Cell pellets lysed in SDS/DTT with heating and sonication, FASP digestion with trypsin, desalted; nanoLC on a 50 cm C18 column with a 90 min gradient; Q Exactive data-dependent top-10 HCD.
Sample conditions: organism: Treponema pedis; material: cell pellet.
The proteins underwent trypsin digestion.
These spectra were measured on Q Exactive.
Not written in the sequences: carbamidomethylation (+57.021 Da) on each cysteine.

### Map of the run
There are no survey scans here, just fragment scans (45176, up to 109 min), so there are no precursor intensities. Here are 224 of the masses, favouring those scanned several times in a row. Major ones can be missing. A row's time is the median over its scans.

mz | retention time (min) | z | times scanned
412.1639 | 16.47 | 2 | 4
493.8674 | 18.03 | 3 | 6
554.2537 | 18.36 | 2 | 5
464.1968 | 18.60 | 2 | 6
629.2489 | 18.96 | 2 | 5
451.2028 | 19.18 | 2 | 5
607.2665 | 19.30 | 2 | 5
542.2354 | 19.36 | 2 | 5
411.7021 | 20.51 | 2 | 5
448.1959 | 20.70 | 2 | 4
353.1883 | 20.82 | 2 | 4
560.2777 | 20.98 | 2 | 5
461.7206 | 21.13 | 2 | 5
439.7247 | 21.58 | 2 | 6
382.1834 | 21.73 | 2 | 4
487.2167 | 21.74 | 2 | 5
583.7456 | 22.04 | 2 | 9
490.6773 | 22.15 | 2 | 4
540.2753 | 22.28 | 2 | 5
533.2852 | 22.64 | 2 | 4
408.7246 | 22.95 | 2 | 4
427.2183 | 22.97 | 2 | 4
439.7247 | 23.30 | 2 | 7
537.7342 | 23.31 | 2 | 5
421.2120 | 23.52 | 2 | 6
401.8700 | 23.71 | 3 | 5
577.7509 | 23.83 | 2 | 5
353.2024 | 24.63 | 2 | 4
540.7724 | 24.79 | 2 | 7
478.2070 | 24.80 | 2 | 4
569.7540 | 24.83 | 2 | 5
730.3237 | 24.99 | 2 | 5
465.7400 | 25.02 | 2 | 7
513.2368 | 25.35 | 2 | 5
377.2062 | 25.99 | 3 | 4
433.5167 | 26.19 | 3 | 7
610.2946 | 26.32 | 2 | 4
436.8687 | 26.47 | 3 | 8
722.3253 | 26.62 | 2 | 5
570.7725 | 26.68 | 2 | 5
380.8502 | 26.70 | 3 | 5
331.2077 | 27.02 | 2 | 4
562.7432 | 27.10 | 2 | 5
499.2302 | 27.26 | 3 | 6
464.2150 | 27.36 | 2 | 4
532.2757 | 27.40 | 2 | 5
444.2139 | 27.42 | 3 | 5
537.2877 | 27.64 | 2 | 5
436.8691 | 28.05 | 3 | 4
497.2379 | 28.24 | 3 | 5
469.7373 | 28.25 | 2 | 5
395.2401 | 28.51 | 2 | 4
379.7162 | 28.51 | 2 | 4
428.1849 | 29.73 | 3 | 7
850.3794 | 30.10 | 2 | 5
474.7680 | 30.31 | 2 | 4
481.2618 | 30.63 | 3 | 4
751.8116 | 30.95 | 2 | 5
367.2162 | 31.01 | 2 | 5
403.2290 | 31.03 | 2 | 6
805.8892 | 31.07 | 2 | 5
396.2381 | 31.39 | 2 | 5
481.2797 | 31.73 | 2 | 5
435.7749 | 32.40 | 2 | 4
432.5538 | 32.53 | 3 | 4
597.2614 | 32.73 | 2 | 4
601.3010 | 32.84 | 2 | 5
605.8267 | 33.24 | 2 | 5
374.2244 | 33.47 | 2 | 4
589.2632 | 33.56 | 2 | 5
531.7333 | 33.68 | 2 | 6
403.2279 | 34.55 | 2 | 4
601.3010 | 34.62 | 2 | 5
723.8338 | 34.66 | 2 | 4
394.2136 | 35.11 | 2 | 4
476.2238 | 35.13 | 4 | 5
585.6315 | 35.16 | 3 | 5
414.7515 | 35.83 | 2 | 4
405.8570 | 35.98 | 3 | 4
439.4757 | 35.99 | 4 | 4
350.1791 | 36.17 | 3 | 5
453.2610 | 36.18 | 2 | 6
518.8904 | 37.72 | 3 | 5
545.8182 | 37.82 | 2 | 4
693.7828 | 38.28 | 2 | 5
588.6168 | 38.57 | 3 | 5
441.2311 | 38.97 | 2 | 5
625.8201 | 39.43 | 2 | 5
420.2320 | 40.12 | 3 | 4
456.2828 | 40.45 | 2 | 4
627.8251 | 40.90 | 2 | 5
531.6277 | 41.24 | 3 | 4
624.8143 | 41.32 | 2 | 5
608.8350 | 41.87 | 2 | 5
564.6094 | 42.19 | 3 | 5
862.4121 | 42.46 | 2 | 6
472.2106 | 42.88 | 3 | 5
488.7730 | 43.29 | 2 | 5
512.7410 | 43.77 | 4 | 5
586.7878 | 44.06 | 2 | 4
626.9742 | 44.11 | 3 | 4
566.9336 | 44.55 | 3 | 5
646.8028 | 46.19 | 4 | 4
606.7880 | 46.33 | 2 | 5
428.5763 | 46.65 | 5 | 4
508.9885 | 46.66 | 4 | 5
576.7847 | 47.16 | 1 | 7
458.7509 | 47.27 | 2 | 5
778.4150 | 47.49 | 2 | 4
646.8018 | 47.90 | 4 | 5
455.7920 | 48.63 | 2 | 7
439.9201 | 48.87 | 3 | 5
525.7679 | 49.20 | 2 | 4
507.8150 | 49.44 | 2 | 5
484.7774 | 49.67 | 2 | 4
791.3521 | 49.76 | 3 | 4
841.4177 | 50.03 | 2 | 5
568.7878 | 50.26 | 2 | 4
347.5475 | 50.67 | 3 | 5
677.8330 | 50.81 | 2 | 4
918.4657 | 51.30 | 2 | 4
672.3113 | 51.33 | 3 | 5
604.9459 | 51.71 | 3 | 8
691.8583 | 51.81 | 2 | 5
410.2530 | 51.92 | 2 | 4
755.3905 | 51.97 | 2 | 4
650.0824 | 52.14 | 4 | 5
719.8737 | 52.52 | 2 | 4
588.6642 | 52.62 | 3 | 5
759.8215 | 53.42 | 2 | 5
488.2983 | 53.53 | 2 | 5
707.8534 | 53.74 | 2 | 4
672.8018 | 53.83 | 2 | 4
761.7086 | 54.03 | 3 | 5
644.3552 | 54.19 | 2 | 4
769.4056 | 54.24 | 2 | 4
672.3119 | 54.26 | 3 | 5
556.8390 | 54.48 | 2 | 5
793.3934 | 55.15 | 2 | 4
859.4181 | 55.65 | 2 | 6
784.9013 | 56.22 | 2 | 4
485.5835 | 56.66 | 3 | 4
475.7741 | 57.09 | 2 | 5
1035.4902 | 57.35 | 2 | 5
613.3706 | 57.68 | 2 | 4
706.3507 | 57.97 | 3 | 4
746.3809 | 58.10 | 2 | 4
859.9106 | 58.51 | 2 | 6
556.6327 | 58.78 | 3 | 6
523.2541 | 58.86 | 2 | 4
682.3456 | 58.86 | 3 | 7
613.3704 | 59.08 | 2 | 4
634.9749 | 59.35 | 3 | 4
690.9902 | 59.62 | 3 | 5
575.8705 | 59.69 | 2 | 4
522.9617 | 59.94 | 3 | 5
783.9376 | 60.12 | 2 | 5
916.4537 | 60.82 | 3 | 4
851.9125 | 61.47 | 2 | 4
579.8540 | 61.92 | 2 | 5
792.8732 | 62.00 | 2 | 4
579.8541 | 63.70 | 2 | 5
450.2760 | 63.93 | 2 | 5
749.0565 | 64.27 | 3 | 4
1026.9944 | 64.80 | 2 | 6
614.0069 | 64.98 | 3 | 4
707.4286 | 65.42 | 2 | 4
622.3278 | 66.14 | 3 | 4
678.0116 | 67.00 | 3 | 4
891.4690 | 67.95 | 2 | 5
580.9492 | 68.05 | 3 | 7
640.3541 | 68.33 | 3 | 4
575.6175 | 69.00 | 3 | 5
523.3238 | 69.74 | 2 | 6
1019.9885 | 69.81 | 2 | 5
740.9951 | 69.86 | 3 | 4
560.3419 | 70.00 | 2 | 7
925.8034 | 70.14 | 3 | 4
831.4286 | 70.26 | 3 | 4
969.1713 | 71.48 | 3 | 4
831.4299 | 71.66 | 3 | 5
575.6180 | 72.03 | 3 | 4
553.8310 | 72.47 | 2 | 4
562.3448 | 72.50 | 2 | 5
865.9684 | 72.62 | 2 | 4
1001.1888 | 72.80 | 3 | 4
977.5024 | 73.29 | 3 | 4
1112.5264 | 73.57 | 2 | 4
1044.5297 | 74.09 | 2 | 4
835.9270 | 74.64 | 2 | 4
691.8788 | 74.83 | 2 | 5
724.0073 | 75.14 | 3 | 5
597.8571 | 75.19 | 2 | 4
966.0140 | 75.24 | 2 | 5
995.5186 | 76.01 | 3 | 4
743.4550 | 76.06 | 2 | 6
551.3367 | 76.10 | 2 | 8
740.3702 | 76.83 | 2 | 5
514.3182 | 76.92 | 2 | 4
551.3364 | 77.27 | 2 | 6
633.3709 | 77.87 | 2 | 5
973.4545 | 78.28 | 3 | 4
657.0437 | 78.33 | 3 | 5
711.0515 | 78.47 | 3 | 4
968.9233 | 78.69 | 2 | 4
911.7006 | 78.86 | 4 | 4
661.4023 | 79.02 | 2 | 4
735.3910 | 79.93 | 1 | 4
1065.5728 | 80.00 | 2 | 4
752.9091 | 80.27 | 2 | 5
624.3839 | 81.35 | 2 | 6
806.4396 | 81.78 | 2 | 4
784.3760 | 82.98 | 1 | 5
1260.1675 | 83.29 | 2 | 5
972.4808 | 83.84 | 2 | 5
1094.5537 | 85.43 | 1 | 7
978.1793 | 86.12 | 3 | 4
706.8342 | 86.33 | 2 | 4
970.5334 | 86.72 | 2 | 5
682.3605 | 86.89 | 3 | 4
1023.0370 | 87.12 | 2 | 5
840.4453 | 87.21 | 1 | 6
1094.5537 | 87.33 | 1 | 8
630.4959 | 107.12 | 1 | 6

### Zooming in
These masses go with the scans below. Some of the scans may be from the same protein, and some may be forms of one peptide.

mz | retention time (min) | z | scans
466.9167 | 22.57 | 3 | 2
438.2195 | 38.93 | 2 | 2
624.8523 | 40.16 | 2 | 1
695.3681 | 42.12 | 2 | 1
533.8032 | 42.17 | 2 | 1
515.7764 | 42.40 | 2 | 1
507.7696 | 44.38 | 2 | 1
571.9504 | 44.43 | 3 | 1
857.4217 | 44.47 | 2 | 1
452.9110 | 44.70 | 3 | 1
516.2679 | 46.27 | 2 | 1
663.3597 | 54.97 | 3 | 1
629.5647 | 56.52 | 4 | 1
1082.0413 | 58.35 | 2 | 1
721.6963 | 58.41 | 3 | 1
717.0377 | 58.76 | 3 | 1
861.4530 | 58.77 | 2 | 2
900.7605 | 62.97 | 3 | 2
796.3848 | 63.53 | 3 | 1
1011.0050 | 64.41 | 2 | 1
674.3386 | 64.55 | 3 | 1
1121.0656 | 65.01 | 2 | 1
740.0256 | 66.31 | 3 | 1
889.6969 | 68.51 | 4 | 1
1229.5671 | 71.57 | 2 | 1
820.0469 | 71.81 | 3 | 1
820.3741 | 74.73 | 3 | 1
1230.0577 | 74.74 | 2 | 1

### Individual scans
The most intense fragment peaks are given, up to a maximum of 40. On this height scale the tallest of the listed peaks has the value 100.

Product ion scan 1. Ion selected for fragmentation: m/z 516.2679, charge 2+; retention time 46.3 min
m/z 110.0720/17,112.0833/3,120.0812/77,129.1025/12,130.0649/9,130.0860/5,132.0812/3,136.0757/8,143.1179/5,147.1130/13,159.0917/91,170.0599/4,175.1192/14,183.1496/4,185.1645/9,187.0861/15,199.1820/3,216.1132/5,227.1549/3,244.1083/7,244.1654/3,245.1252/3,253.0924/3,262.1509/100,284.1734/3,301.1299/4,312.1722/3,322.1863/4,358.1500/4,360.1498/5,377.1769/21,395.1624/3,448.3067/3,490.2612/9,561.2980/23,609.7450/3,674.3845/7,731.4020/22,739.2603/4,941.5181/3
Peak labels: 175.1192: y1, 262.1509: y2, 377.1769: y3, 490.2612: y4, 561.2980: y5, 674.3845: y6, 731.4020: y7, 301.1299: b3, 358.1500: b4, 245.1252: y2-NH3, 360.1498: y3-NH3, 216.1132: internal-GW-CO, 244.1083: internal-GW, 159.0917: imm(W)
First choice: GGWGLAIN[Deamidated]SR
Certainty: 99%
Not ruled out: none
Protein: Family 1 extracellular solute-binding protein (TPE_2451, S5ZWW4, Treponema pedis)

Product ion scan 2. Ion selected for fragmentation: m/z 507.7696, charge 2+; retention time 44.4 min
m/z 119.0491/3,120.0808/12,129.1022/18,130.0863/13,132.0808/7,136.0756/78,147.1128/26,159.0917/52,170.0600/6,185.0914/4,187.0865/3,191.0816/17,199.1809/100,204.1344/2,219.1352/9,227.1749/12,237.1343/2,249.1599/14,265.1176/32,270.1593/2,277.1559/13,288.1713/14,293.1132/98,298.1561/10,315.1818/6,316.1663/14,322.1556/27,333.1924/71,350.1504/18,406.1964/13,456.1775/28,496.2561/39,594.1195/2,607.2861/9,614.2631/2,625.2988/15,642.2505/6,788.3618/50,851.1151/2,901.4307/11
Peak labels: 147.1128: y1, 333.1924: y2, 496.2561: y3, 625.2988: y4, 788.3618: y5, 227.1749: b2, 129.1022: y1-H2O, 130.0863: y1-NH3, 315.1818: y2-H2O, 316.1663: y2-NH3, 607.2861: y4-H2O, 199.1809: a2, 249.1599: internal-IY-CO, 265.1176: internal-YE-CO, 277.1559: internal-IY, 293.1132: internal-YE, 322.1556: internal-YW-CO, 350.1504: internal-YW, 406.1964: internal-IYE, 456.1775: internal-YEY, 136.0756: imm(Y), 159.0917: imm(W)
First choice: IIYEYWK
Certainty: 99%
Not ruled out: none
Protein: Family 1 extracellular solute-binding protein (TPE_2451, S5ZWW4, Treponema pedis)

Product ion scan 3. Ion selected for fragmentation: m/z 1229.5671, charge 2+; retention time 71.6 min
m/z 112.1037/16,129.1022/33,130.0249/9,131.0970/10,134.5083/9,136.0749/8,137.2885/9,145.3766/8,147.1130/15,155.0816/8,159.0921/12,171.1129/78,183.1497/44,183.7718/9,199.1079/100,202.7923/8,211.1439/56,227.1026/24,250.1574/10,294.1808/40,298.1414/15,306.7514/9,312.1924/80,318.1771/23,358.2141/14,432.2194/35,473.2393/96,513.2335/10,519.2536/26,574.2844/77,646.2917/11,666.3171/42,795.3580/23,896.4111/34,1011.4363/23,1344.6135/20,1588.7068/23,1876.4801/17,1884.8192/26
Peak labels: 147.1130: y1, 318.1771: y3, 432.2194: y4, 519.2536: y5, 666.3171: y6, 795.3580: y7, 896.4111: y8, 1011.4363: y9, 1344.6135: y12, 1884.8192: y17, 199.1079: b2, 312.1924: b3, 574.2844: b5, 129.1022: y1-H2O, 294.1808: b3-H2O, 171.1129: a2, 183.1497: internal-PL-CO, 211.1439: internal-PL, 227.1026: internal-PE, 298.1414: internal-PEA, 358.2141: internal-PLF, 473.2393: internal-PLFD, 136.0749: imm(Y), 159.0921: imm(W)
First choice: TPLFDPEAGWGYIDTEFSNGNK
Certainty: 99%
Not ruled out: none
Protein: Family 1 extracellular solute-binding protein (TPE_2451, S5ZWW4, Treponema pedis)

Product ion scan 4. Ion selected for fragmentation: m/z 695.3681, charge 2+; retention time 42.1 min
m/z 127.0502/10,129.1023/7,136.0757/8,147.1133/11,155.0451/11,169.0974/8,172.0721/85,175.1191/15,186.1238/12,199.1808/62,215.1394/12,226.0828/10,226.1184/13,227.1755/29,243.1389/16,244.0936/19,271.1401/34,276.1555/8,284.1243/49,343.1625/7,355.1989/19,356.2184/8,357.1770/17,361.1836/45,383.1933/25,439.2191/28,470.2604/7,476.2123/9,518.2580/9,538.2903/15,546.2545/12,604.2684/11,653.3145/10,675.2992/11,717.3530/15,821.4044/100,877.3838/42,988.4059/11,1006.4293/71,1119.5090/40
Peak labels: 147.1133: y1, 276.1555: y2, 439.2191: y3, 538.2903: y4, 653.3145: y5, 821.4044: y7, 227.1755: b2, 356.2184: b3, 470.2604: b4, 129.1023: y1-H2O, 199.1808: a2, 284.1243: internal-PAD, 343.1625: internal-ENV, 357.1770: internal-LEN, 383.1933: internal-VPAD, 546.2545: internal-PADVY, 675.2992: internal-PADVYE, 136.0757: imm(Y)
First choice: ILENVPADVYEK
Certainty: 99%
Not ruled out: none
Protein: Family 1 extracellular solute-binding protein (TPE_2451, S5ZWW4, Treponema pedis)

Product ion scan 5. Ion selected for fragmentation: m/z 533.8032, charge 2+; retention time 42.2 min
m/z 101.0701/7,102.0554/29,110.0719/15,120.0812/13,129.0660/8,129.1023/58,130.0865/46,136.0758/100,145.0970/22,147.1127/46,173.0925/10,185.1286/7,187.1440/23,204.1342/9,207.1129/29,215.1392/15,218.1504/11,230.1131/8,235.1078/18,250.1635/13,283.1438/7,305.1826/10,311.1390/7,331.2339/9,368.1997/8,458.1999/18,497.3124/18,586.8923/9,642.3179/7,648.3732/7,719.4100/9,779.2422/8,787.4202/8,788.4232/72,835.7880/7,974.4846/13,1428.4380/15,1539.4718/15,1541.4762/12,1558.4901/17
Peak labels: 147.1127: y1, 648.3732: y5, 719.4100: y6, 235.1078: b2, 129.1023: y1-H2O, 130.0865: y1-NH3, 207.1129: a2, 101.0701: imm(Q), 136.0758: imm(Y)
First choice: YALALQM[Oxidation]IK
Certainty: 85%
Not ruled out: something unlisted [15%]
Protein: Family 1 extracellular solute-binding protein (TPE_2451, S5ZWW4, Treponema pedis)

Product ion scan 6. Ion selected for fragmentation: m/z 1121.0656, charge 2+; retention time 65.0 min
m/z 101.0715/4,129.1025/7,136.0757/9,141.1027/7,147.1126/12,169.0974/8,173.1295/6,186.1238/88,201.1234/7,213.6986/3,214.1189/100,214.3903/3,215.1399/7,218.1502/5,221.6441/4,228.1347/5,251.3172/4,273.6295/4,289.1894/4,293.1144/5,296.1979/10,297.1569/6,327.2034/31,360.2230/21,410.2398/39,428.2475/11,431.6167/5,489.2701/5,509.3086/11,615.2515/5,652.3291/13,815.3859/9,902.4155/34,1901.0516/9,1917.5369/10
Peak labels: 147.1126: y1, 218.1502: y2, 289.1894: y3, 360.2230: y4, 489.2701: y5, 652.3291: y6, 815.3859: y7, 902.4155: y8, 214.1189: b2, 327.2034: b3, 428.2475: b4, 129.1025: y1-H2O, 201.1234: y2-NH3, 410.2398: b4-H2O, 509.3086: b5-H2O, 186.1238: a2, 215.1399: internal-LT, 228.1347: internal-VQ, 293.1144: internal-YE, 101.0715: imm(Q), 136.0757: imm(Y)
First choice: NVLTVQAEQGWISYYEAAAK
Certainty: 99%
Not ruled out: none
Protein: Family 1 extracellular solute-binding protein (TPE_2451, S5ZWW4, Treponema pedis)

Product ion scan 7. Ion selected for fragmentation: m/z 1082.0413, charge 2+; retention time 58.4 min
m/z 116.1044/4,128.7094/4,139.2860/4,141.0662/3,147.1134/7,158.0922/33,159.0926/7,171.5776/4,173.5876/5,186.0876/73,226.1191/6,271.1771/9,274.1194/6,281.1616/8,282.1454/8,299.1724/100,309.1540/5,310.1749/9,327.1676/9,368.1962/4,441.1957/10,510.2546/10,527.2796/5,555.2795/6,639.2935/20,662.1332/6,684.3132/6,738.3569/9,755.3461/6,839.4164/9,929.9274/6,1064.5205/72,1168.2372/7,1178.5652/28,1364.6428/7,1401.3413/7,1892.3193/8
Peak labels: 147.1134: y1, 310.1749: y2, 510.2546: y4, 639.2935: y5, 738.3569: y6, 839.4164: y7, 1064.5205: y9, 1178.5652: y10, 1364.6428: y12, 186.0876: b2, 299.1724: b3, 281.1616: b3-H2O, 282.1454: b3-NH3, 158.0922: a2, 271.1771: a3, 226.1191: internal-PQ, 274.1194: internal-SW, 309.1540: internal-PQT-H2O, 327.1676: internal-PQT, 555.2795: internal-PQTVE, 684.3132: internal-PQTVEE, 159.0926: imm(W)
First choice: NAILSWNSVNPQTVEEAYK
Certainty: 99%
Not ruled out: none
Protein: Family 1 extracellular solute-binding protein (TPE_2451, S5ZWW4, Treponema pedis)

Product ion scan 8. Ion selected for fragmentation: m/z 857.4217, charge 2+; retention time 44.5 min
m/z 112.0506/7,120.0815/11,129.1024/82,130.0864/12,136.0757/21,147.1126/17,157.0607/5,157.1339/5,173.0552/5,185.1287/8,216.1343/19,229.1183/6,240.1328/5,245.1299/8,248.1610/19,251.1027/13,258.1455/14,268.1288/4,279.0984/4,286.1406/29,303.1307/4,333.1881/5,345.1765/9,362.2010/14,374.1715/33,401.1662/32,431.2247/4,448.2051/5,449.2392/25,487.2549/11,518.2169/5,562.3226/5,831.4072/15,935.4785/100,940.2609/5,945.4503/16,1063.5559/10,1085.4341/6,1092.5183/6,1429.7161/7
Peak labels: 147.1126: y1, 248.1610: y2, 362.2010: y3, 449.2392: y4, 562.3226: y5, 935.4785: y8, 173.0552: b2, 286.1406: b3, 401.1662: b4, 129.1024: y1-H2O, 130.0864: y1-NH3, 345.1765: y3-NH3, 431.2247: y4-H2O, 268.1288: b3-H2O, 258.1455: a3, 216.1343: internal-SK, 229.1183: internal-ID, 245.1299: internal-PF, 251.1027: internal-YS, 279.0984: internal-DY, 303.1307: internal-SNT, 374.1715: internal-PFE, 487.2549: internal-PFEI, 120.0815: imm(F), 136.0757: imm(Y)
First choice: DGIDYSKPFEISNTK
Certainty: 99%
Not ruled out: none
Protein: Family 1 extracellular solute-binding protein (TPE_2451, S5ZWW4, Treponema pedis)

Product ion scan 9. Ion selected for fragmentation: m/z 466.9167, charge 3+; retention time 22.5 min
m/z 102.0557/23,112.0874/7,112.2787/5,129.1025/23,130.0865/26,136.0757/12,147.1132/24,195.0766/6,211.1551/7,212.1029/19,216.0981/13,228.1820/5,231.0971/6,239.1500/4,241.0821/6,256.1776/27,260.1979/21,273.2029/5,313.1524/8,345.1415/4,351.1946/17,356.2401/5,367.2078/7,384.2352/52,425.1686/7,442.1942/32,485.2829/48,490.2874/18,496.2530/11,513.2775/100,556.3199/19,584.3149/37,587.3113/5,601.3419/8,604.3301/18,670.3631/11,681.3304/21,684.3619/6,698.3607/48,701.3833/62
Peak labels: 147.1132: y1, 260.1979: y2, 490.2874: y4, 604.3301: y5, 701.3833: y6, 351.1946: y6++, 256.1776: b2, 384.2352: b3, 513.2775: b4, 584.3149: b5, 698.3607: b6, 129.1025: y1-H2O, 130.0865: y1-NH3, 684.3619: y6-NH3, 239.1500: b2-NH3, 367.2078: b3-NH3, 496.2530: b4-NH3, 681.3304: b6-NH3, 228.1820: a2, 356.2401: a3, 485.2829: a4, 556.3199: a5, 670.3631: a6, 212.1029: internal-NP, 216.0981: internal-NT, 231.0971: internal-TE, 313.1524: internal-PNT, 345.1415: internal-NTE, 442.1942: internal-PNTE, 102.0557: imm(E), 112.0874: imm(R-NH3)
First choice: RVQEANPNTEIK
Certainty: 99%
Not ruled out: none
Protein: Family 1 extracellular solute-binding protein (TPE_2451, S5ZWW4, Treponema pedis)

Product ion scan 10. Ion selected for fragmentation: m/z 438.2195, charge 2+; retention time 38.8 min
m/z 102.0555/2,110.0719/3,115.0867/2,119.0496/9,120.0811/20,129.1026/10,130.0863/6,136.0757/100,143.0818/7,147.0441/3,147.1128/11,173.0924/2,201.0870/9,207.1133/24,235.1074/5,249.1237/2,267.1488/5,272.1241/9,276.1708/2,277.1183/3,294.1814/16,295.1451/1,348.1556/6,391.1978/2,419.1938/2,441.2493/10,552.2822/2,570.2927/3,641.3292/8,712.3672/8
Peak labels: 147.1128: y1, 294.1814: y2, 441.2493: y3, 570.2927: y4, 641.3292: y5, 712.3672: y6, 235.1074: b2, 129.1026: y1-H2O, 130.0863: y1-NH3, 276.1708: y2-H2O, 552.2822: y4-H2O, 207.1133: a2, 115.0867: internal-AA-CO, 143.0818: internal-AA, 173.0924: internal-AE-CO, 201.0870: internal-AE, 249.1237: internal-EF-CO, 267.1488: internal-FF-CO, 272.1241: internal-AAE, 277.1183: internal-EF, 295.1451: internal-FF, 348.1556: internal-AEF, 419.1938: internal-AAEF, 102.0555: imm(E), 120.0811: imm(F), 136.0757: imm(Y)
First choice: YAAEFFK
Certainty: 99%
Not ruled out: none
Protein: Family 1 extracellular solute-binding protein (TPE_2451, S5ZWW4, Treponema pedis)

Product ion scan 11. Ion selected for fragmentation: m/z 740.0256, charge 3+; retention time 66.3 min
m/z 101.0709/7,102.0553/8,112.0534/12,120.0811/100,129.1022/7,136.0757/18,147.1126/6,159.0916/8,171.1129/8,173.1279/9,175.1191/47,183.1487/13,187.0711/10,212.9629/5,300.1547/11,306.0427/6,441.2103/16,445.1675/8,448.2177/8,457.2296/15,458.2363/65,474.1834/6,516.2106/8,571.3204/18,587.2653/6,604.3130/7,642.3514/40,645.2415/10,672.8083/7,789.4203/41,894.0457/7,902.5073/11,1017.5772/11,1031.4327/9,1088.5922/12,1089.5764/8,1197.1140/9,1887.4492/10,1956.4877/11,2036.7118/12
Peak labels: 175.1191: y1, 458.2363: y4, 571.3204: y5, 642.3514: y6, 789.4203: y7, 902.5073: y8, 300.1547: b3, 587.2653: b6, 1031.4327: b10, 441.2103: y4-NH3, 171.1129: internal-VA, 187.0711: internal-DA, 445.1675: internal-SNQD, 101.0709: imm(Q), 120.0811: imm(F)
First choice: IDATDASNQDVADLFAIPADR
Certainty: 99%
Not ruled out: none
Protein: Family 1 extracellular solute-binding protein (TPE_2451, S5ZWW4, Treponema pedis)

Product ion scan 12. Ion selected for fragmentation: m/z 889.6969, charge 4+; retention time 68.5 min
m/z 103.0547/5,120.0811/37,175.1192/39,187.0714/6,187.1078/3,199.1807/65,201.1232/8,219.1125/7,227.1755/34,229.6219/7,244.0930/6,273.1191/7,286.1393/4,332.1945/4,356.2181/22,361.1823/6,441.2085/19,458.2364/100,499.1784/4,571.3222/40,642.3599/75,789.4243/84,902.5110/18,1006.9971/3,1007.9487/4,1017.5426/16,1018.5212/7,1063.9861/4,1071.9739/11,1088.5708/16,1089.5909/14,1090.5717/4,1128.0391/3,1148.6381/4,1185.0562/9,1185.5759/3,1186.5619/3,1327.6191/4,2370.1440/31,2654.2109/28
Against scan 11, the neutral mass is about 1337.70 Da heavier. Recurring here: scan 11's y1, y4, y5, y6, y7 and y8.
Peak labels: 175.1192: y1, 361.1823: y3, 458.2364: y4, 229.6219: y4++, 571.3222: y5, 642.3599: y6, 789.4243: y7, 902.5110: y8, 1017.5426: y9, 1088.5708: y10, 227.1755: b2, 356.2181: b3, 1185.0562: b22++, 1327.6191: b25++, 273.1191: y2-NH3, 441.2085: y4-NH3, 199.1807: a2, 187.0714: internal-DA, 219.1125: internal-AF, 244.0930: internal-QD, 286.1393: internal-EVG, 332.1945: internal-LFA, 120.0811: imm(F)
First choice: LIEVGAFDHLDKIDATDASNQDVADLFAIPADR
Certainty: 90%
Not ruled out: none
Protein: Family 1 extracellular solute-binding protein (TPE_2451, S5ZWW4, Treponema pedis)

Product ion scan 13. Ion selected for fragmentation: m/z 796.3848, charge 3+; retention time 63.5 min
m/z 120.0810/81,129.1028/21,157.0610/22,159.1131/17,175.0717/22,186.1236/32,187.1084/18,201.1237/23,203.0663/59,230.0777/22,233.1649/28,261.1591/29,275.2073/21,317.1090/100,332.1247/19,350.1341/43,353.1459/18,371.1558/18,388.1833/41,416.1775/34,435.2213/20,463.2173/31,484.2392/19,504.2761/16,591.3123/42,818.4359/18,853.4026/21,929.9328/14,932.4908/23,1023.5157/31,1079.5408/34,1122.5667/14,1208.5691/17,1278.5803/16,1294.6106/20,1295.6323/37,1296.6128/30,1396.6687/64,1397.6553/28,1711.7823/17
Peak labels: 275.2073: y2, 504.2761: y4, 591.3123: y5, 818.4359: y7, 932.4908: y8, 1079.5408: y9, 1208.5691: y10, 1295.6323: y11, 1396.6687: y12, 1711.7823: y15, 929.9328: y16++, 203.0663: b2, 317.1090: b3, 416.1775: b4, 129.1028: y1-H2O, 187.1084: y3-NH3++, 1278.5803: y11-NH3, 175.0717: a2, 388.1833: a4, 201.1237: internal-LS, 230.0777: internal-DN, 233.1649: internal-LF-CO, 261.1591: internal-LF, 332.1247: internal-FSD-H2O, 350.1341: internal-FSD, 463.2173: internal-LFSD, 120.0810: imm(F)
First choice: SDNVLFSDITSEFNNLSNDKK
Certainty: 99%
Not ruled out: none
Protein: Family 1 extracellular solute-binding protein (TPE_2451, S5ZWW4, Treponema pedis)

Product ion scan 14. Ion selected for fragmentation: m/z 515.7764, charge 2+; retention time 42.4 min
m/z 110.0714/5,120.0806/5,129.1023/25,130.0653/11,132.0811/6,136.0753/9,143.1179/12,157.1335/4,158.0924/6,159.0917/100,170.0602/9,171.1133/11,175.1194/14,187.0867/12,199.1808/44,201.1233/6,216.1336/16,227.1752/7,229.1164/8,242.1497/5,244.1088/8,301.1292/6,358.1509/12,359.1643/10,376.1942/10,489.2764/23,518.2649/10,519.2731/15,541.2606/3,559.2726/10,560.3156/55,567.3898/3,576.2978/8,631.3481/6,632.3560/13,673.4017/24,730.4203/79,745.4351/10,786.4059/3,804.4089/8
Compared with scan 1, the neutral mass is about 0.98 Da lighter. Recurring here: that scan's b3, b4 and y1. Shifted by that mass: scan 1's y3 to 376.1942, y4 to 489.2764, y5 to 560.3156, y6 to 673.4017, y7 to 730.4203.
Peak labels: 175.1194: y1, 376.1942: y3, 489.2764: y4, 560.3156: y5, 673.4017: y6, 730.4203: y7, 301.1292: b3, 358.1509: b4, 158.0924: y1-NH3, 359.1643: y3-NH3, 143.1179: internal-GL-CO, 171.1133: internal-GL, 242.1497: internal-GLA, 244.1088: internal-GW, 159.0917: imm(W)
First choice: GGWGLAINSR
Certainty: 99%
Not ruled out: none
Protein: Family 1 extracellular solute-binding protein (TPE_2451, S5ZWW4, Treponema pedis)

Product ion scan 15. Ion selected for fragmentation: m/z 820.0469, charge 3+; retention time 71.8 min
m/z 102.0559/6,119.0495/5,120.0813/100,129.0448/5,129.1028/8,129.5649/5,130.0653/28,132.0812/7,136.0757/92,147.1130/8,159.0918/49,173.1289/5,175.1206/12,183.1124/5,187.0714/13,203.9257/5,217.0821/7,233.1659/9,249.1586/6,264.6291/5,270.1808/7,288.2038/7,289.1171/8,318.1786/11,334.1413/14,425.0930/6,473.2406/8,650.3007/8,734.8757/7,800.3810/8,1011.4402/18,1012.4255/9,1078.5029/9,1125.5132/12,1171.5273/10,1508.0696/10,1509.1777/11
Same neutral mass as scan 3, at another charge and at about the same time. Shared peaks include that scan's y1, y3 and y9.
Peak labels: 147.1130: y1, 318.1786: y3, 1011.4402: y9, 800.3810: b7, 1171.5273: b11, 129.1028: y1-H2O, 217.0821: internal-DT, 473.2406: internal-PLFD, 102.0559: imm(E), 120.0813: imm(F), 136.0757: imm(Y), 159.0918: imm(W)
First choice: TPLFDPEAGWGYIDTEFSNGNK
Certainty: 60%
Not ruled out: something unlisted [40%]
Protein: Family 1 extracellular solute-binding protein (TPE_2451, S5ZWW4, Treponema pedis), if the peptide is right

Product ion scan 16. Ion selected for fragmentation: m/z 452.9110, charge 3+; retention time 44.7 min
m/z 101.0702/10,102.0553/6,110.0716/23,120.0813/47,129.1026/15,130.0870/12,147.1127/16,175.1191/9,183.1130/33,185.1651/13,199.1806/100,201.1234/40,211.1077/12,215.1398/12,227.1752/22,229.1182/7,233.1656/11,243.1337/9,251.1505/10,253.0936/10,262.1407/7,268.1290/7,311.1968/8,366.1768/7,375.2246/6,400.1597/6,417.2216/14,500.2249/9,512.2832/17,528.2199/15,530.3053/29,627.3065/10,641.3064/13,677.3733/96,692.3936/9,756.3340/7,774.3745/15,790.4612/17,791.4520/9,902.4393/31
Peak labels: 147.1127: y1, 262.1407: y2, 375.2246: y3, 512.2832: y4, 627.3065: y5, 774.3745: y6, 902.4393: y8, 227.1752: b2, 129.1026: y1-H2O, 130.0870: y1-NH3, 199.1806: a2, 201.1234: internal-EV-CO, 211.1077: internal-EV-H2O, 215.1398: internal-IE-CO, 229.1182: internal-EV, 243.1337: internal-IE, 251.1505: internal-HL, 253.0936: internal-DH, 366.1768: internal-DHL, 400.1597: internal-FDH, 102.0553: imm(E), 110.0716: imm(H), 120.0813: imm(F)
First choice: LIEVGAFDHLDK
Certainty: 99%
Not ruled out: none
Protein: Family 1 extracellular solute-binding protein (TPE_2451, S5ZWW4, Treponema pedis)

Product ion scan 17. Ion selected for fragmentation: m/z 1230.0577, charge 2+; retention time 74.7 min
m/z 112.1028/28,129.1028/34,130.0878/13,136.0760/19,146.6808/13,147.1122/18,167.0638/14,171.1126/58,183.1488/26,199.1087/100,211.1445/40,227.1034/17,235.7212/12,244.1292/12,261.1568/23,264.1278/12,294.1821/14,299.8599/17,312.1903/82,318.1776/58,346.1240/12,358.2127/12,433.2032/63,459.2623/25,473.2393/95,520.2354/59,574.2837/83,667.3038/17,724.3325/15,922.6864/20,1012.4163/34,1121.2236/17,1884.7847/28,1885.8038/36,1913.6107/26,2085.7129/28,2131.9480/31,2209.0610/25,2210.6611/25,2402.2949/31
Relative to scan 3, this peptide measures about 0.98 Da heavier. The peaks in common include scan 3's b2, b3, b5, y1 and y3. Moved by the same mass: that scan's y4 to 433.2032, y5 to 520.2354, y6 to 667.3038, y9 to 1012.4163, y17 to 1885.8038.
Peak labels: 147.1122: y1, 261.1568: y2, 318.1776: y3, 433.2032: y4, 520.2354: y5, 667.3038: y6, 1012.4163: y9, 1885.8038: y17, 199.1087: b2, 312.1903: b3, 459.2623: b4, 574.2837: b5, 129.1028: y1-H2O, 130.0878: y1-NH3, 244.1292: y2-NH3, 294.1821: b3-H2O, 171.1126: a2, 183.1488: internal-PL-CO, 211.1445: internal-PL, 227.1034: internal-PE, 346.1240: internal-DTE, 358.2127: internal-PLF, 473.2393: internal-PLFD, 136.0760: imm(Y)
First choice: TPLFDPEAGWGYIDTEFSN[Deamidated]GNK
Certainty: 99%
Not ruled out: none
Protein: Family 1 extracellular solute-binding protein (TPE_2451, S5ZWW4, Treponema pedis)

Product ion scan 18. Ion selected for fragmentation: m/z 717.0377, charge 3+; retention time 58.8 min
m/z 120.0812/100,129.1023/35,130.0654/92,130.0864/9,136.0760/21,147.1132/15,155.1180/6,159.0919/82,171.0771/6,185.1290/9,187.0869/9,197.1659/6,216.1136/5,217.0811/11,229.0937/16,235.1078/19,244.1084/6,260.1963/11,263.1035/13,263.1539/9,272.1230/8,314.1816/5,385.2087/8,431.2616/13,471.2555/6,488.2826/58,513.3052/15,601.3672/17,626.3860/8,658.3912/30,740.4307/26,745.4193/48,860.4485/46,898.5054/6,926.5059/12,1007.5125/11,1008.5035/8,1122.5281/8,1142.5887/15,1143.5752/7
Peak labels: 147.1132: y1, 260.1963: y2, 431.2616: y4, 488.2826: y5, 601.3672: y6, 658.3912: y7, 745.4193: y8, 860.4485: y9, 1007.5125: y10, 1122.5281: y11, 513.3052: b5, 626.3860: b6, 740.4307: b8, 926.5059: b9, 1142.5887: b11, 129.1023: y1-H2O, 130.0864: y1-NH3, 471.2555: y5-NH3, 185.1290: internal-LA, 216.1136: internal-GW-CO, 217.0811: internal-TD, 229.0937: internal-GGN, 235.1078: internal-DF-CO, 244.1084: internal-GW, 263.1035: internal-DF, 272.1230: internal-AAE, 385.2087: internal-LAAE, 120.0812: imm(F), 159.0919: imm(W)
First choice: KLAAELGGWTDFDSGLGGNLK
Certainty: 99%
Not ruled out: none
Protein: Family 1 extracellular solute-binding protein (TPE_2451, S5ZWW4, Treponema pedis)

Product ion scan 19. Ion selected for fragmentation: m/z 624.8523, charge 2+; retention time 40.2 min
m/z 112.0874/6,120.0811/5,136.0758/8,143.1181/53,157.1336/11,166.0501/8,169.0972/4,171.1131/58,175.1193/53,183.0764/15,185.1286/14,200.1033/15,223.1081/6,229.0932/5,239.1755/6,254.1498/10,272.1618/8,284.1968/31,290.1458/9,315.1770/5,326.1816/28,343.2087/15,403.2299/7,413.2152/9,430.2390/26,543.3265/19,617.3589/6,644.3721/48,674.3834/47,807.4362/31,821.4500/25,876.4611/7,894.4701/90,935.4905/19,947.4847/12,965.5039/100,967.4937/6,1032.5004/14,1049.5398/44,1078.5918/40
Peak labels: 175.1193: y1, 343.2087: y3, 430.2390: y4, 543.3265: y5, 644.3721: y6, 807.4362: y7, 894.4701: y8, 965.5039: y9, 1078.5918: y10, 171.1131: b2, 284.1968: b3, 326.1816: y3-NH3, 413.2152: y4-NH3, 876.4611: y8-H2O, 947.4847: y9-H2O, 143.1181: a2, 157.1336: internal-IA-CO, 169.0972: internal-PA, 185.1286: internal-IA, 254.1498: internal-IAS-H2O, 272.1618: internal-IAS, 112.0874: imm(R-NH3), 136.0758: imm(Y)
First choice: AVIASYTLSPAR
Certainty: 99%
Not ruled out: none
Protein: Family 1 extracellular solute-binding protein (TPE_2451, S5ZWW4, Treponema pedis)

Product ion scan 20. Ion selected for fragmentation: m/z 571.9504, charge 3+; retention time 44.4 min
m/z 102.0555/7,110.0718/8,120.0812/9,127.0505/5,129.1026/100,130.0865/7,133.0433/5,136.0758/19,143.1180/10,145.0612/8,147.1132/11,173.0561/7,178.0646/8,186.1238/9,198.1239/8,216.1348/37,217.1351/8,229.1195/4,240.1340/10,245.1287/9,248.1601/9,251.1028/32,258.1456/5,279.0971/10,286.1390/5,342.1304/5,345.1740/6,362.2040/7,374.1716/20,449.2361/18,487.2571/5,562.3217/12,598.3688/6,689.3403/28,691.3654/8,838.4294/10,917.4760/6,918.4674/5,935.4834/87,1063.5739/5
Same neutral mass as scan 8, at another charge and at about the same time. The peaks in common include that scan's b2, b3, y1, y2, y3, y4, y5 and y8.
Peak labels: 147.1132: y1, 248.1601: y2, 362.2040: y3, 449.2361: y4, 562.3217: y5, 691.3654: y6, 838.4294: y7, 935.4834: y8, 1063.5739: y9, 173.0561: b2, 286.1390: b3, 129.1026: y1-H2O, 130.0865: y1-NH3, 345.1740: y3-NH3, 917.4760: y8-H2O, 918.4674: y8-NH3, 145.0612: a2, 258.1456: a3, 198.1239: internal-SK-H2O, 216.1348: internal-SK, 217.1351: internal-PF-CO, 229.1195: internal-ID, 245.1287: internal-PF, 251.1028: internal-YS, 279.0971: internal-DY, 374.1716: internal-PFE, 487.2571: internal-PFEI, 102.0555: imm(E), 120.0812: imm(F), 136.0758: imm(Y)
First choice: DGIDYSKPFEISNTK
Certainty: 99%
Not ruled out: none
Protein: Family 1 extracellular solute-binding protein (TPE_2451, S5ZWW4, Treponema pedis)

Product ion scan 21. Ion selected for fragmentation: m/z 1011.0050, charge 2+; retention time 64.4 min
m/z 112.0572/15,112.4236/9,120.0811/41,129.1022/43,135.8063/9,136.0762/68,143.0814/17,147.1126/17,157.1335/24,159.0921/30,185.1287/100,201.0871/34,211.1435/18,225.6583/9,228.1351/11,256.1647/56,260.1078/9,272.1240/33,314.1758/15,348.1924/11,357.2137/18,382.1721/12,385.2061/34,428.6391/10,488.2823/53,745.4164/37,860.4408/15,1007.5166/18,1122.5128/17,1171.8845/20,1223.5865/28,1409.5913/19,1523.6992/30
Compared with scan 18, the neutral mass is about 128.10 Da lighter. Recurring here: scan 18's y1, y5, y8, y9 and y10. Moved by the same mass: scan 18's b5 to 385.2061 (b4 here).
Peak labels: 147.1126: y1, 488.2823: y5, 745.4164: y8, 860.4408: y9, 1007.5166: y10, 1223.5865: y12, 1523.6992: y15, 185.1287: b2, 256.1647: b3, 385.2061: b4, 129.1022: y1-H2O, 357.2137: y3-NH3, 157.1335: a2, 143.0814: internal-AA, 201.0871: internal-AE, 228.1351: internal-NL, 272.1240: internal-AAE, 120.0811: imm(F), 159.0921: imm(W)
First choice: LAAELGGWTDFDSGLGGNLK
Certainty: 99%
Not ruled out: none
Protein: Family 1 extracellular solute-binding protein (TPE_2451, S5ZWW4, Treponema pedis)

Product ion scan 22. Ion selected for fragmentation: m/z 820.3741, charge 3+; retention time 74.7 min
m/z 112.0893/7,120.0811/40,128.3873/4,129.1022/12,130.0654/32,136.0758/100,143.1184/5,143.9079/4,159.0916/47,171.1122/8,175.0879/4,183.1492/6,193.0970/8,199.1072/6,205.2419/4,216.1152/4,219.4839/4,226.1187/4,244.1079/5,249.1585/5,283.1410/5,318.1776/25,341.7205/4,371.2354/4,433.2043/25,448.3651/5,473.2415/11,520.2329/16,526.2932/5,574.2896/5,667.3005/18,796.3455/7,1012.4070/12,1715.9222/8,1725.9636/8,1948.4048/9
Same neutral mass as scan 17, in a different charge state and at about the same time. Shared peaks include that scan's b2, b5, y3, y4, y5, y6 and y9.
Peak labels: 318.1776: y3, 433.2043: y4, 520.2329: y5, 667.3005: y6, 796.3455: y7, 1012.4070: y9, 199.1072: b2, 574.2896: b5, 129.1022: y1-H2O, 171.1122: a2, 244.1079: internal-GW, 473.2415: internal-PLFD, 120.0811: imm(F), 136.0758: imm(Y), 159.0916: imm(W)
First choice: TPLFDPEAGWGYIDTEFSN[Deamidated]GNK
Certainty: 90%
Not ruled out: none
Protein: Family 1 extracellular solute-binding protein (TPE_2451, S5ZWW4, Treponema pedis)

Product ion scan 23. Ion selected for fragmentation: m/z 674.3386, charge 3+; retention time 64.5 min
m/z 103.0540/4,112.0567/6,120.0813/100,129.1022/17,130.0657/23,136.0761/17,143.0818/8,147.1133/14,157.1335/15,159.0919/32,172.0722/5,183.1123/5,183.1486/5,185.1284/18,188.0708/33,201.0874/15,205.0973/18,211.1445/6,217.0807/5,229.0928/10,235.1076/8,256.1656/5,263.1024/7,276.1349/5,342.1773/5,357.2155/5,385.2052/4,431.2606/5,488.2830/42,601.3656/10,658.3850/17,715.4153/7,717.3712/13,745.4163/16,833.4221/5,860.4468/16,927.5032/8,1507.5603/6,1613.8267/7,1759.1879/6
The same neutral mass as scan 21, in a different charge state and at about the same time. Recurring here: that scan's b2, b3, b4, y1, y5, y8 and y9.
Peak labels: 147.1133: y1, 431.2606: y4, 488.2830: y5, 601.3656: y6, 658.3850: y7, 745.4163: y8, 860.4468: y9, 185.1284: b2, 256.1656: b3, 385.2052: b4, 129.1022: y1-H2O, 357.2155: y3-NH3, 157.1335: a2, 143.0818: internal-AA, 172.0722: internal-GN, 201.0874: internal-AE, 217.0807: internal-TD, 229.0928: internal-GGN, 235.1076: internal-DF-CO, 263.1024: internal-DF, 342.1773: internal-LGGN, 120.0813: imm(F), 159.0919: imm(W)
First choice: LAAELGGWTDFDSGLGGNLK
Certainty: 99%
Not ruled out: none
Protein: Family 1 extracellular solute-binding protein (TPE_2451, S5ZWW4, Treponema pedis)

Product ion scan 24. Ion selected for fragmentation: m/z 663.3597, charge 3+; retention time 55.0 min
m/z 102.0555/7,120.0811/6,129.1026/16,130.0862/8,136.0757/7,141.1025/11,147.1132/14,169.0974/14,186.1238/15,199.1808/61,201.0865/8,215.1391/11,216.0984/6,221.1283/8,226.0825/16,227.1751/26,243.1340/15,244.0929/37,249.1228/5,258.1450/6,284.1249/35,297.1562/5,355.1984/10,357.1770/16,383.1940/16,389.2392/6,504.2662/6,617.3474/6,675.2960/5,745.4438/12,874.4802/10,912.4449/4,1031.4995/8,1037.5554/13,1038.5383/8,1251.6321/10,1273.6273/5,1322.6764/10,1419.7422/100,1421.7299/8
Relative to scan 4, the neutral mass is about 598.34 Da heavier. Recurring here: scan 4's b2 and y1. Moved by the same mass: that scan's y2 to 874.4802 (y7 here), y3 to 1037.5554 (y8 here), y5 to 1251.6321 (y10 here), y7 to 1419.7422 (y12 here).
Peak labels: 147.1132: y1, 389.2392: y3, 504.2662: y4, 617.3474: y5, 745.4438: y6, 874.4802: y7, 1037.5554: y8, 1251.6321: y10, 1322.6764: y11, 1419.7422: y12, 227.1751: b2, 129.1026: y1-H2O, 130.0862: y1-NH3, 258.1450: y2-H2O, 199.1808: a2, 141.1025: internal-PA-CO, 169.0974: internal-PA, 215.1391: internal-LE-CO, 216.0984: internal-EN-CO, 226.0825: internal-EN-H2O, 243.1340: internal-LE, 244.0929: internal-EN, 284.1249: internal-PAD, 357.1770: internal-LEN, 383.1940: internal-VPAD, 675.2960: internal-PADVYE, 102.0555: imm(E), 136.0757: imm(Y)
First choice: ILENVPADVYEKLDLEK
Certainty: 99%
Not ruled out: none
Protein: Family 1 extracellular solute-binding protein (TPE_2451, S5ZWW4, Treponema pedis)

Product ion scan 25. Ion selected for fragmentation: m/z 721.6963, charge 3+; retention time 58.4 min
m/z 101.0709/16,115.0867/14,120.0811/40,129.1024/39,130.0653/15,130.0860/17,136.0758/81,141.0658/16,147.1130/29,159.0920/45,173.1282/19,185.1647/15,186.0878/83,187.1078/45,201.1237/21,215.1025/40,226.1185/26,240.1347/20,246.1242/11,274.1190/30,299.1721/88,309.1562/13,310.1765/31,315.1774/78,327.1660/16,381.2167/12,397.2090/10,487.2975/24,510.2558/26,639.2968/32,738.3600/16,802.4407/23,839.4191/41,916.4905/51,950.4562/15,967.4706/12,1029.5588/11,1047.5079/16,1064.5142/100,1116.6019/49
The same neutral mass as scan 7, at another charge and at about the same time. The peaks in common include that scan's b3, y1, y2, y4, y5, y6, y7 and y9.
Peak labels: 147.1130: y1, 310.1765: y2, 381.2167: y3, 510.2558: y4, 639.2968: y5, 738.3600: y6, 839.4191: y7, 967.4706: y8, 1064.5142: y9, 186.0878: b2, 299.1721: b3, 129.1024: y1-H2O, 130.0860: y1-NH3, 950.4562: y8-NH3, 1047.5079: y9-NH3, 173.1282: internal-LS-CO, 187.1078: internal-SV, 201.1237: internal-LS, 226.1185: internal-PQ, 246.1242: internal-SW-CO, 274.1190: internal-SW, 309.1562: internal-PQT-H2O, 327.1660: internal-PQT, 101.0709: imm(Q), 136.0758: imm(Y), 159.0920: imm(W)
First choice: NAILSWNSVNPQTVEEAYK
Certainty: 99%
Not ruled out: none
Protein: Family 1 extracellular solute-binding protein (TPE_2451, S5ZWW4, Treponema pedis)
Another precursor seems to contribute: DVISINSLDNVVR/2 at m/z 722.40, with 215.1025: b2, 487.2975: y4, 802.4407: y7, 916.4905: y8, 1116.6019: y10

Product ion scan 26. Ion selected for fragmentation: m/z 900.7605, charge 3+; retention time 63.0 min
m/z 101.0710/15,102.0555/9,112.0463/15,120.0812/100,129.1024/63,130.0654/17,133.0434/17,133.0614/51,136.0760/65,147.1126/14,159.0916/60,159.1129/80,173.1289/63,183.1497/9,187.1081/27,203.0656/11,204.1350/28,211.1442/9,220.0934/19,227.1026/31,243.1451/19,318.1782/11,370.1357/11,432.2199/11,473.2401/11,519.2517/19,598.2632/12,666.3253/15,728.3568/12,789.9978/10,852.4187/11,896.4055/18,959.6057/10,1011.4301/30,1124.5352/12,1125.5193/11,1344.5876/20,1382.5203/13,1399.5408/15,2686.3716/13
Compared with scan 3, this peptide measures about 242.14 Da heavier. The peaks in common include scan 3's y1, y3, y4, y5, y6, y8, y9 and y12.
Peak labels: 147.1126: y1, 318.1782: y3, 432.2199: y4, 519.2517: y5, 666.3253: y6, 896.4055: y8, 1011.4301: y9, 1124.5352: y10, 1344.5876: y12, 243.1451: b2, 129.1024: y1-H2O, 473.2401: internal-PLFD, 598.2632: internal-PEAGWG, 102.0555: imm(E), 120.0812: imm(F), 136.0760: imm(Y), 159.0916: imm(W)
First choice: NKTPLFDPEAGWGYIDTEFSNGNK
Certainty: 90%
Not ruled out: none
Protein: Family 1 extracellular solute-binding protein (TPE_2451, S5ZWW4, Treponema pedis)

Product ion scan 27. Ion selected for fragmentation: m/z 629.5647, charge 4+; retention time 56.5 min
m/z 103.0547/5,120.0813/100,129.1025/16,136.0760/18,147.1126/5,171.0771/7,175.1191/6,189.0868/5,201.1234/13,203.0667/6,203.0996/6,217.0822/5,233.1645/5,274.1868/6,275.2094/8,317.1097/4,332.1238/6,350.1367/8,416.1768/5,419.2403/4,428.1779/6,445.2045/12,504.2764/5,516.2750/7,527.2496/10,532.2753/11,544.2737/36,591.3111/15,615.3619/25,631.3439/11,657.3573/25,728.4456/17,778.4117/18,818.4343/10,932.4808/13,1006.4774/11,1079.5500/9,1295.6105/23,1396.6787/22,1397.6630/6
Against scan 13, this peptide measures about 128.10 Da heavier. Shared peaks include scan 13's y2, y4, y5, y7, y8, y9, y11 and y12. Moved by the same mass: scan 13's b3 to 445.2045 (b4 here), b4 to 544.2737 (b5 here).
Peak labels: 147.1126: y1, 275.2094: y2, 504.2764: y4, 591.3111: y5, 818.4343: y7, 932.4808: y8, 1079.5500: y9, 1295.6105: y11, 1396.6787: y12, 445.2045: b4, 544.2737: b5, 657.3573: b6, 1006.4774: b9, 129.1025: y1-H2O, 428.1779: b4-NH3, 527.2496: b5-NH3, 516.2750: a5, 171.0771: internal-TS-H2O, 189.0868: internal-TS, 201.1234: internal-LS, 203.0667: internal-SD, 217.0822: internal-SE, 317.1097: internal-SDN, 332.1238: internal-FSD-H2O, 350.1367: internal-FSD, 416.1768: internal-SDNV, 120.0813: imm(F)
First choice: KSDNVLFSDITSEFNNLSNDKK
Certainty: 99%
Not ruled out: none
Protein: Family 1 extracellular solute-binding protein (TPE_2451, S5ZWW4, Treponema pedis)

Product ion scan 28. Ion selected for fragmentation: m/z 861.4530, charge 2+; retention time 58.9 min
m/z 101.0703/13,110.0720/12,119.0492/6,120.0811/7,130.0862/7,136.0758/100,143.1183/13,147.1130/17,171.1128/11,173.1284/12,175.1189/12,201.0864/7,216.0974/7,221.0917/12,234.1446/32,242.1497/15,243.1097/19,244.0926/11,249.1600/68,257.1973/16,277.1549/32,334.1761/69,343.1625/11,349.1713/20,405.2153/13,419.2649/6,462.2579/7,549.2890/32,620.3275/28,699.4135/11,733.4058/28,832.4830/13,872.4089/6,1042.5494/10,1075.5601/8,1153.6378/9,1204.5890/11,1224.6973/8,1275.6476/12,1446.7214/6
Peak labels: 147.1130: y1, 234.1446: y2, 349.1713: y3, 462.2579: y4, 549.2890: y5, 620.3275: y6, 733.4058: y7, 832.4830: y8, 1075.5601: y10, 1204.5890: y11, 1275.6476: y12, 277.1549: b2, 334.1761: b3, 130.0862: y1-NH3, 872.4089: b8-H2O, 249.1600: a2, 143.1183: internal-GL-CO, 171.1128: internal-GL, 201.0864: internal-AE, 216.0974: internal-EN-CO, 221.0917: internal-YG, 242.1497: internal-GLA, 244.0926: internal-EN, 343.1625: internal-NEV, 405.2153: internal-YGLA, 136.0758: imm(Y)
First choice: LYGLAENEVLASIDSK
Certainty: 99%
Not ruled out: none
Protein: Family 1 extracellular solute-binding protein (TPE_2451, S5ZWW4, Treponema pedis)

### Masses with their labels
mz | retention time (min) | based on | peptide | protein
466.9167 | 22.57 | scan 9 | RVQEANPNTEIK | Family 1 extracellular solute-binding protein (S5ZWW4)
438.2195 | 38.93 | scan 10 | YAAEFFK | Family 1 extracellular solute-binding protein (S5ZWW4)
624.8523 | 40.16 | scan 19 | AVIASYTLSPAR | Family 1 extracellular solute-binding protein (S5ZWW4)
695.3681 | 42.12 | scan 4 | ILENVPADVYEK | Family 1 extracellular solute-binding protein (S5ZWW4)
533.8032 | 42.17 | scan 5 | YALALQM[Oxidation]IK | Family 1 extracellular solute-binding protein (S5ZWW4)
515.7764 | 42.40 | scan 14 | GGWGLAINSR | Family 1 extracellular solute-binding protein (S5ZWW4)
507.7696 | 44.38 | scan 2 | IIYEYWK | Family 1 extracellular solute-binding protein (S5ZWW4)
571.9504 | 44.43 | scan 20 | DGIDYSKPFEISNTK | Family 1 extracellular solute-binding protein (S5ZWW4)
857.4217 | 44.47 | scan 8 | DGIDYSKPFEISNTK | Family 1 extracellular solute-binding protein (S5ZWW4)
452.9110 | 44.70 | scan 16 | LIEVGAFDHLDK | Family 1 extracellular solute-binding protein (S5ZWW4)
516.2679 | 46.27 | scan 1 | GGWGLAIN[Deamidated]SR | Family 1 extracellular solute-binding protein (S5ZWW4)
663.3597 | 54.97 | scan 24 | ILENVPADVYEKLDLEK | Family 1 extracellular solute-binding protein (S5ZWW4)
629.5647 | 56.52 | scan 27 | KSDNVLFSDITSEFNNLSNDKK | Family 1 extracellular solute-binding protein (S5ZWW4)
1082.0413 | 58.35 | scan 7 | NAILSWNSVNPQTVEEAYK | Family 1 extracellular solute-binding protein (S5ZWW4)
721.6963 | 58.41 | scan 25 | NAILSWNSVNPQTVEEAYK | Family 1 extracellular solute-binding protein (S5ZWW4)
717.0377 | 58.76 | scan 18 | KLAAELGGWTDFDSGLGGNLK | Family 1 extracellular solute-binding protein (S5ZWW4)
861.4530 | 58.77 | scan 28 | LYGLAENEVLASIDSK | Family 1 extracellular solute-binding protein (S5ZWW4)
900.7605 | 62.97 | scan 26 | NKTPLFDPEAGWGYIDTEFSNGNK | Family 1 extracellular solute-binding protein (S5ZWW4)
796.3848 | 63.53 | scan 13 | SDNVLFSDITSEFNNLSNDKK | Family 1 extracellular solute-binding protein (S5ZWW4)
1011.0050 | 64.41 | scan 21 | LAAELGGWTDFDSGLGGNLK | Family 1 extracellular solute-binding protein (S5ZWW4)
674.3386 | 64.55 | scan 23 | LAAELGGWTDFDSGLGGNLK | Family 1 extracellular solute-binding protein (S5ZWW4)
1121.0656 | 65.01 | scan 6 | NVLTVQAEQGWISYYEAAAK | Family 1 extracellular solute-binding protein (S5ZWW4)
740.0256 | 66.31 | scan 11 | IDATDASNQDVADLFAIPADR | Family 1 extracellular solute-binding protein (S5ZWW4)
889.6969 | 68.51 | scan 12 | LIEVGAFDHLDKIDATDASNQDVADLFAIPADR | Family 1 extracellular solute-binding protein (S5ZWW4)
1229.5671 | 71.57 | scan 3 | TPLFDPEAGWGYIDTEFSNGNK | Family 1 extracellular solute-binding protein (S5ZWW4)
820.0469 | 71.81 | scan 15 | TPLFDPEAGWGYIDTEFSNGNK (uncertain) | Family 1 extracellular solute-binding protein (S5ZWW4), if the peptide is right
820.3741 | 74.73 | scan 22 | TPLFDPEAGWGYIDTEFSN[Deamidated]GNK | Family 1 extracellular solute-binding protein (S5ZWW4)
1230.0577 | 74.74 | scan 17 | TPLFDPEAGWGYIDTEFSN[Deamidated]GNK | Family 1 extracellular solute-binding protein (S5ZWW4)

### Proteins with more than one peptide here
- Scans 1, 2, 3, 4, 5, 6, 7, 8, 9, 10, 11, 12, 13, 14, 16, 17, 18, 19, 20, 21, 22, 23, 24, 25, 26, 27 and 28: 21 peptides of Family 1 extracellular solute-binding protein (TPE_2451, S5ZWW4, Treponema pedis). These scans cover residues 36-137, 164-178, 208-229, 234-240, 245-268, 310-319, 327-335, 342-348, 353-369, 377-388 and 403-421 of its 436 residues. Scan 15 may belong here too.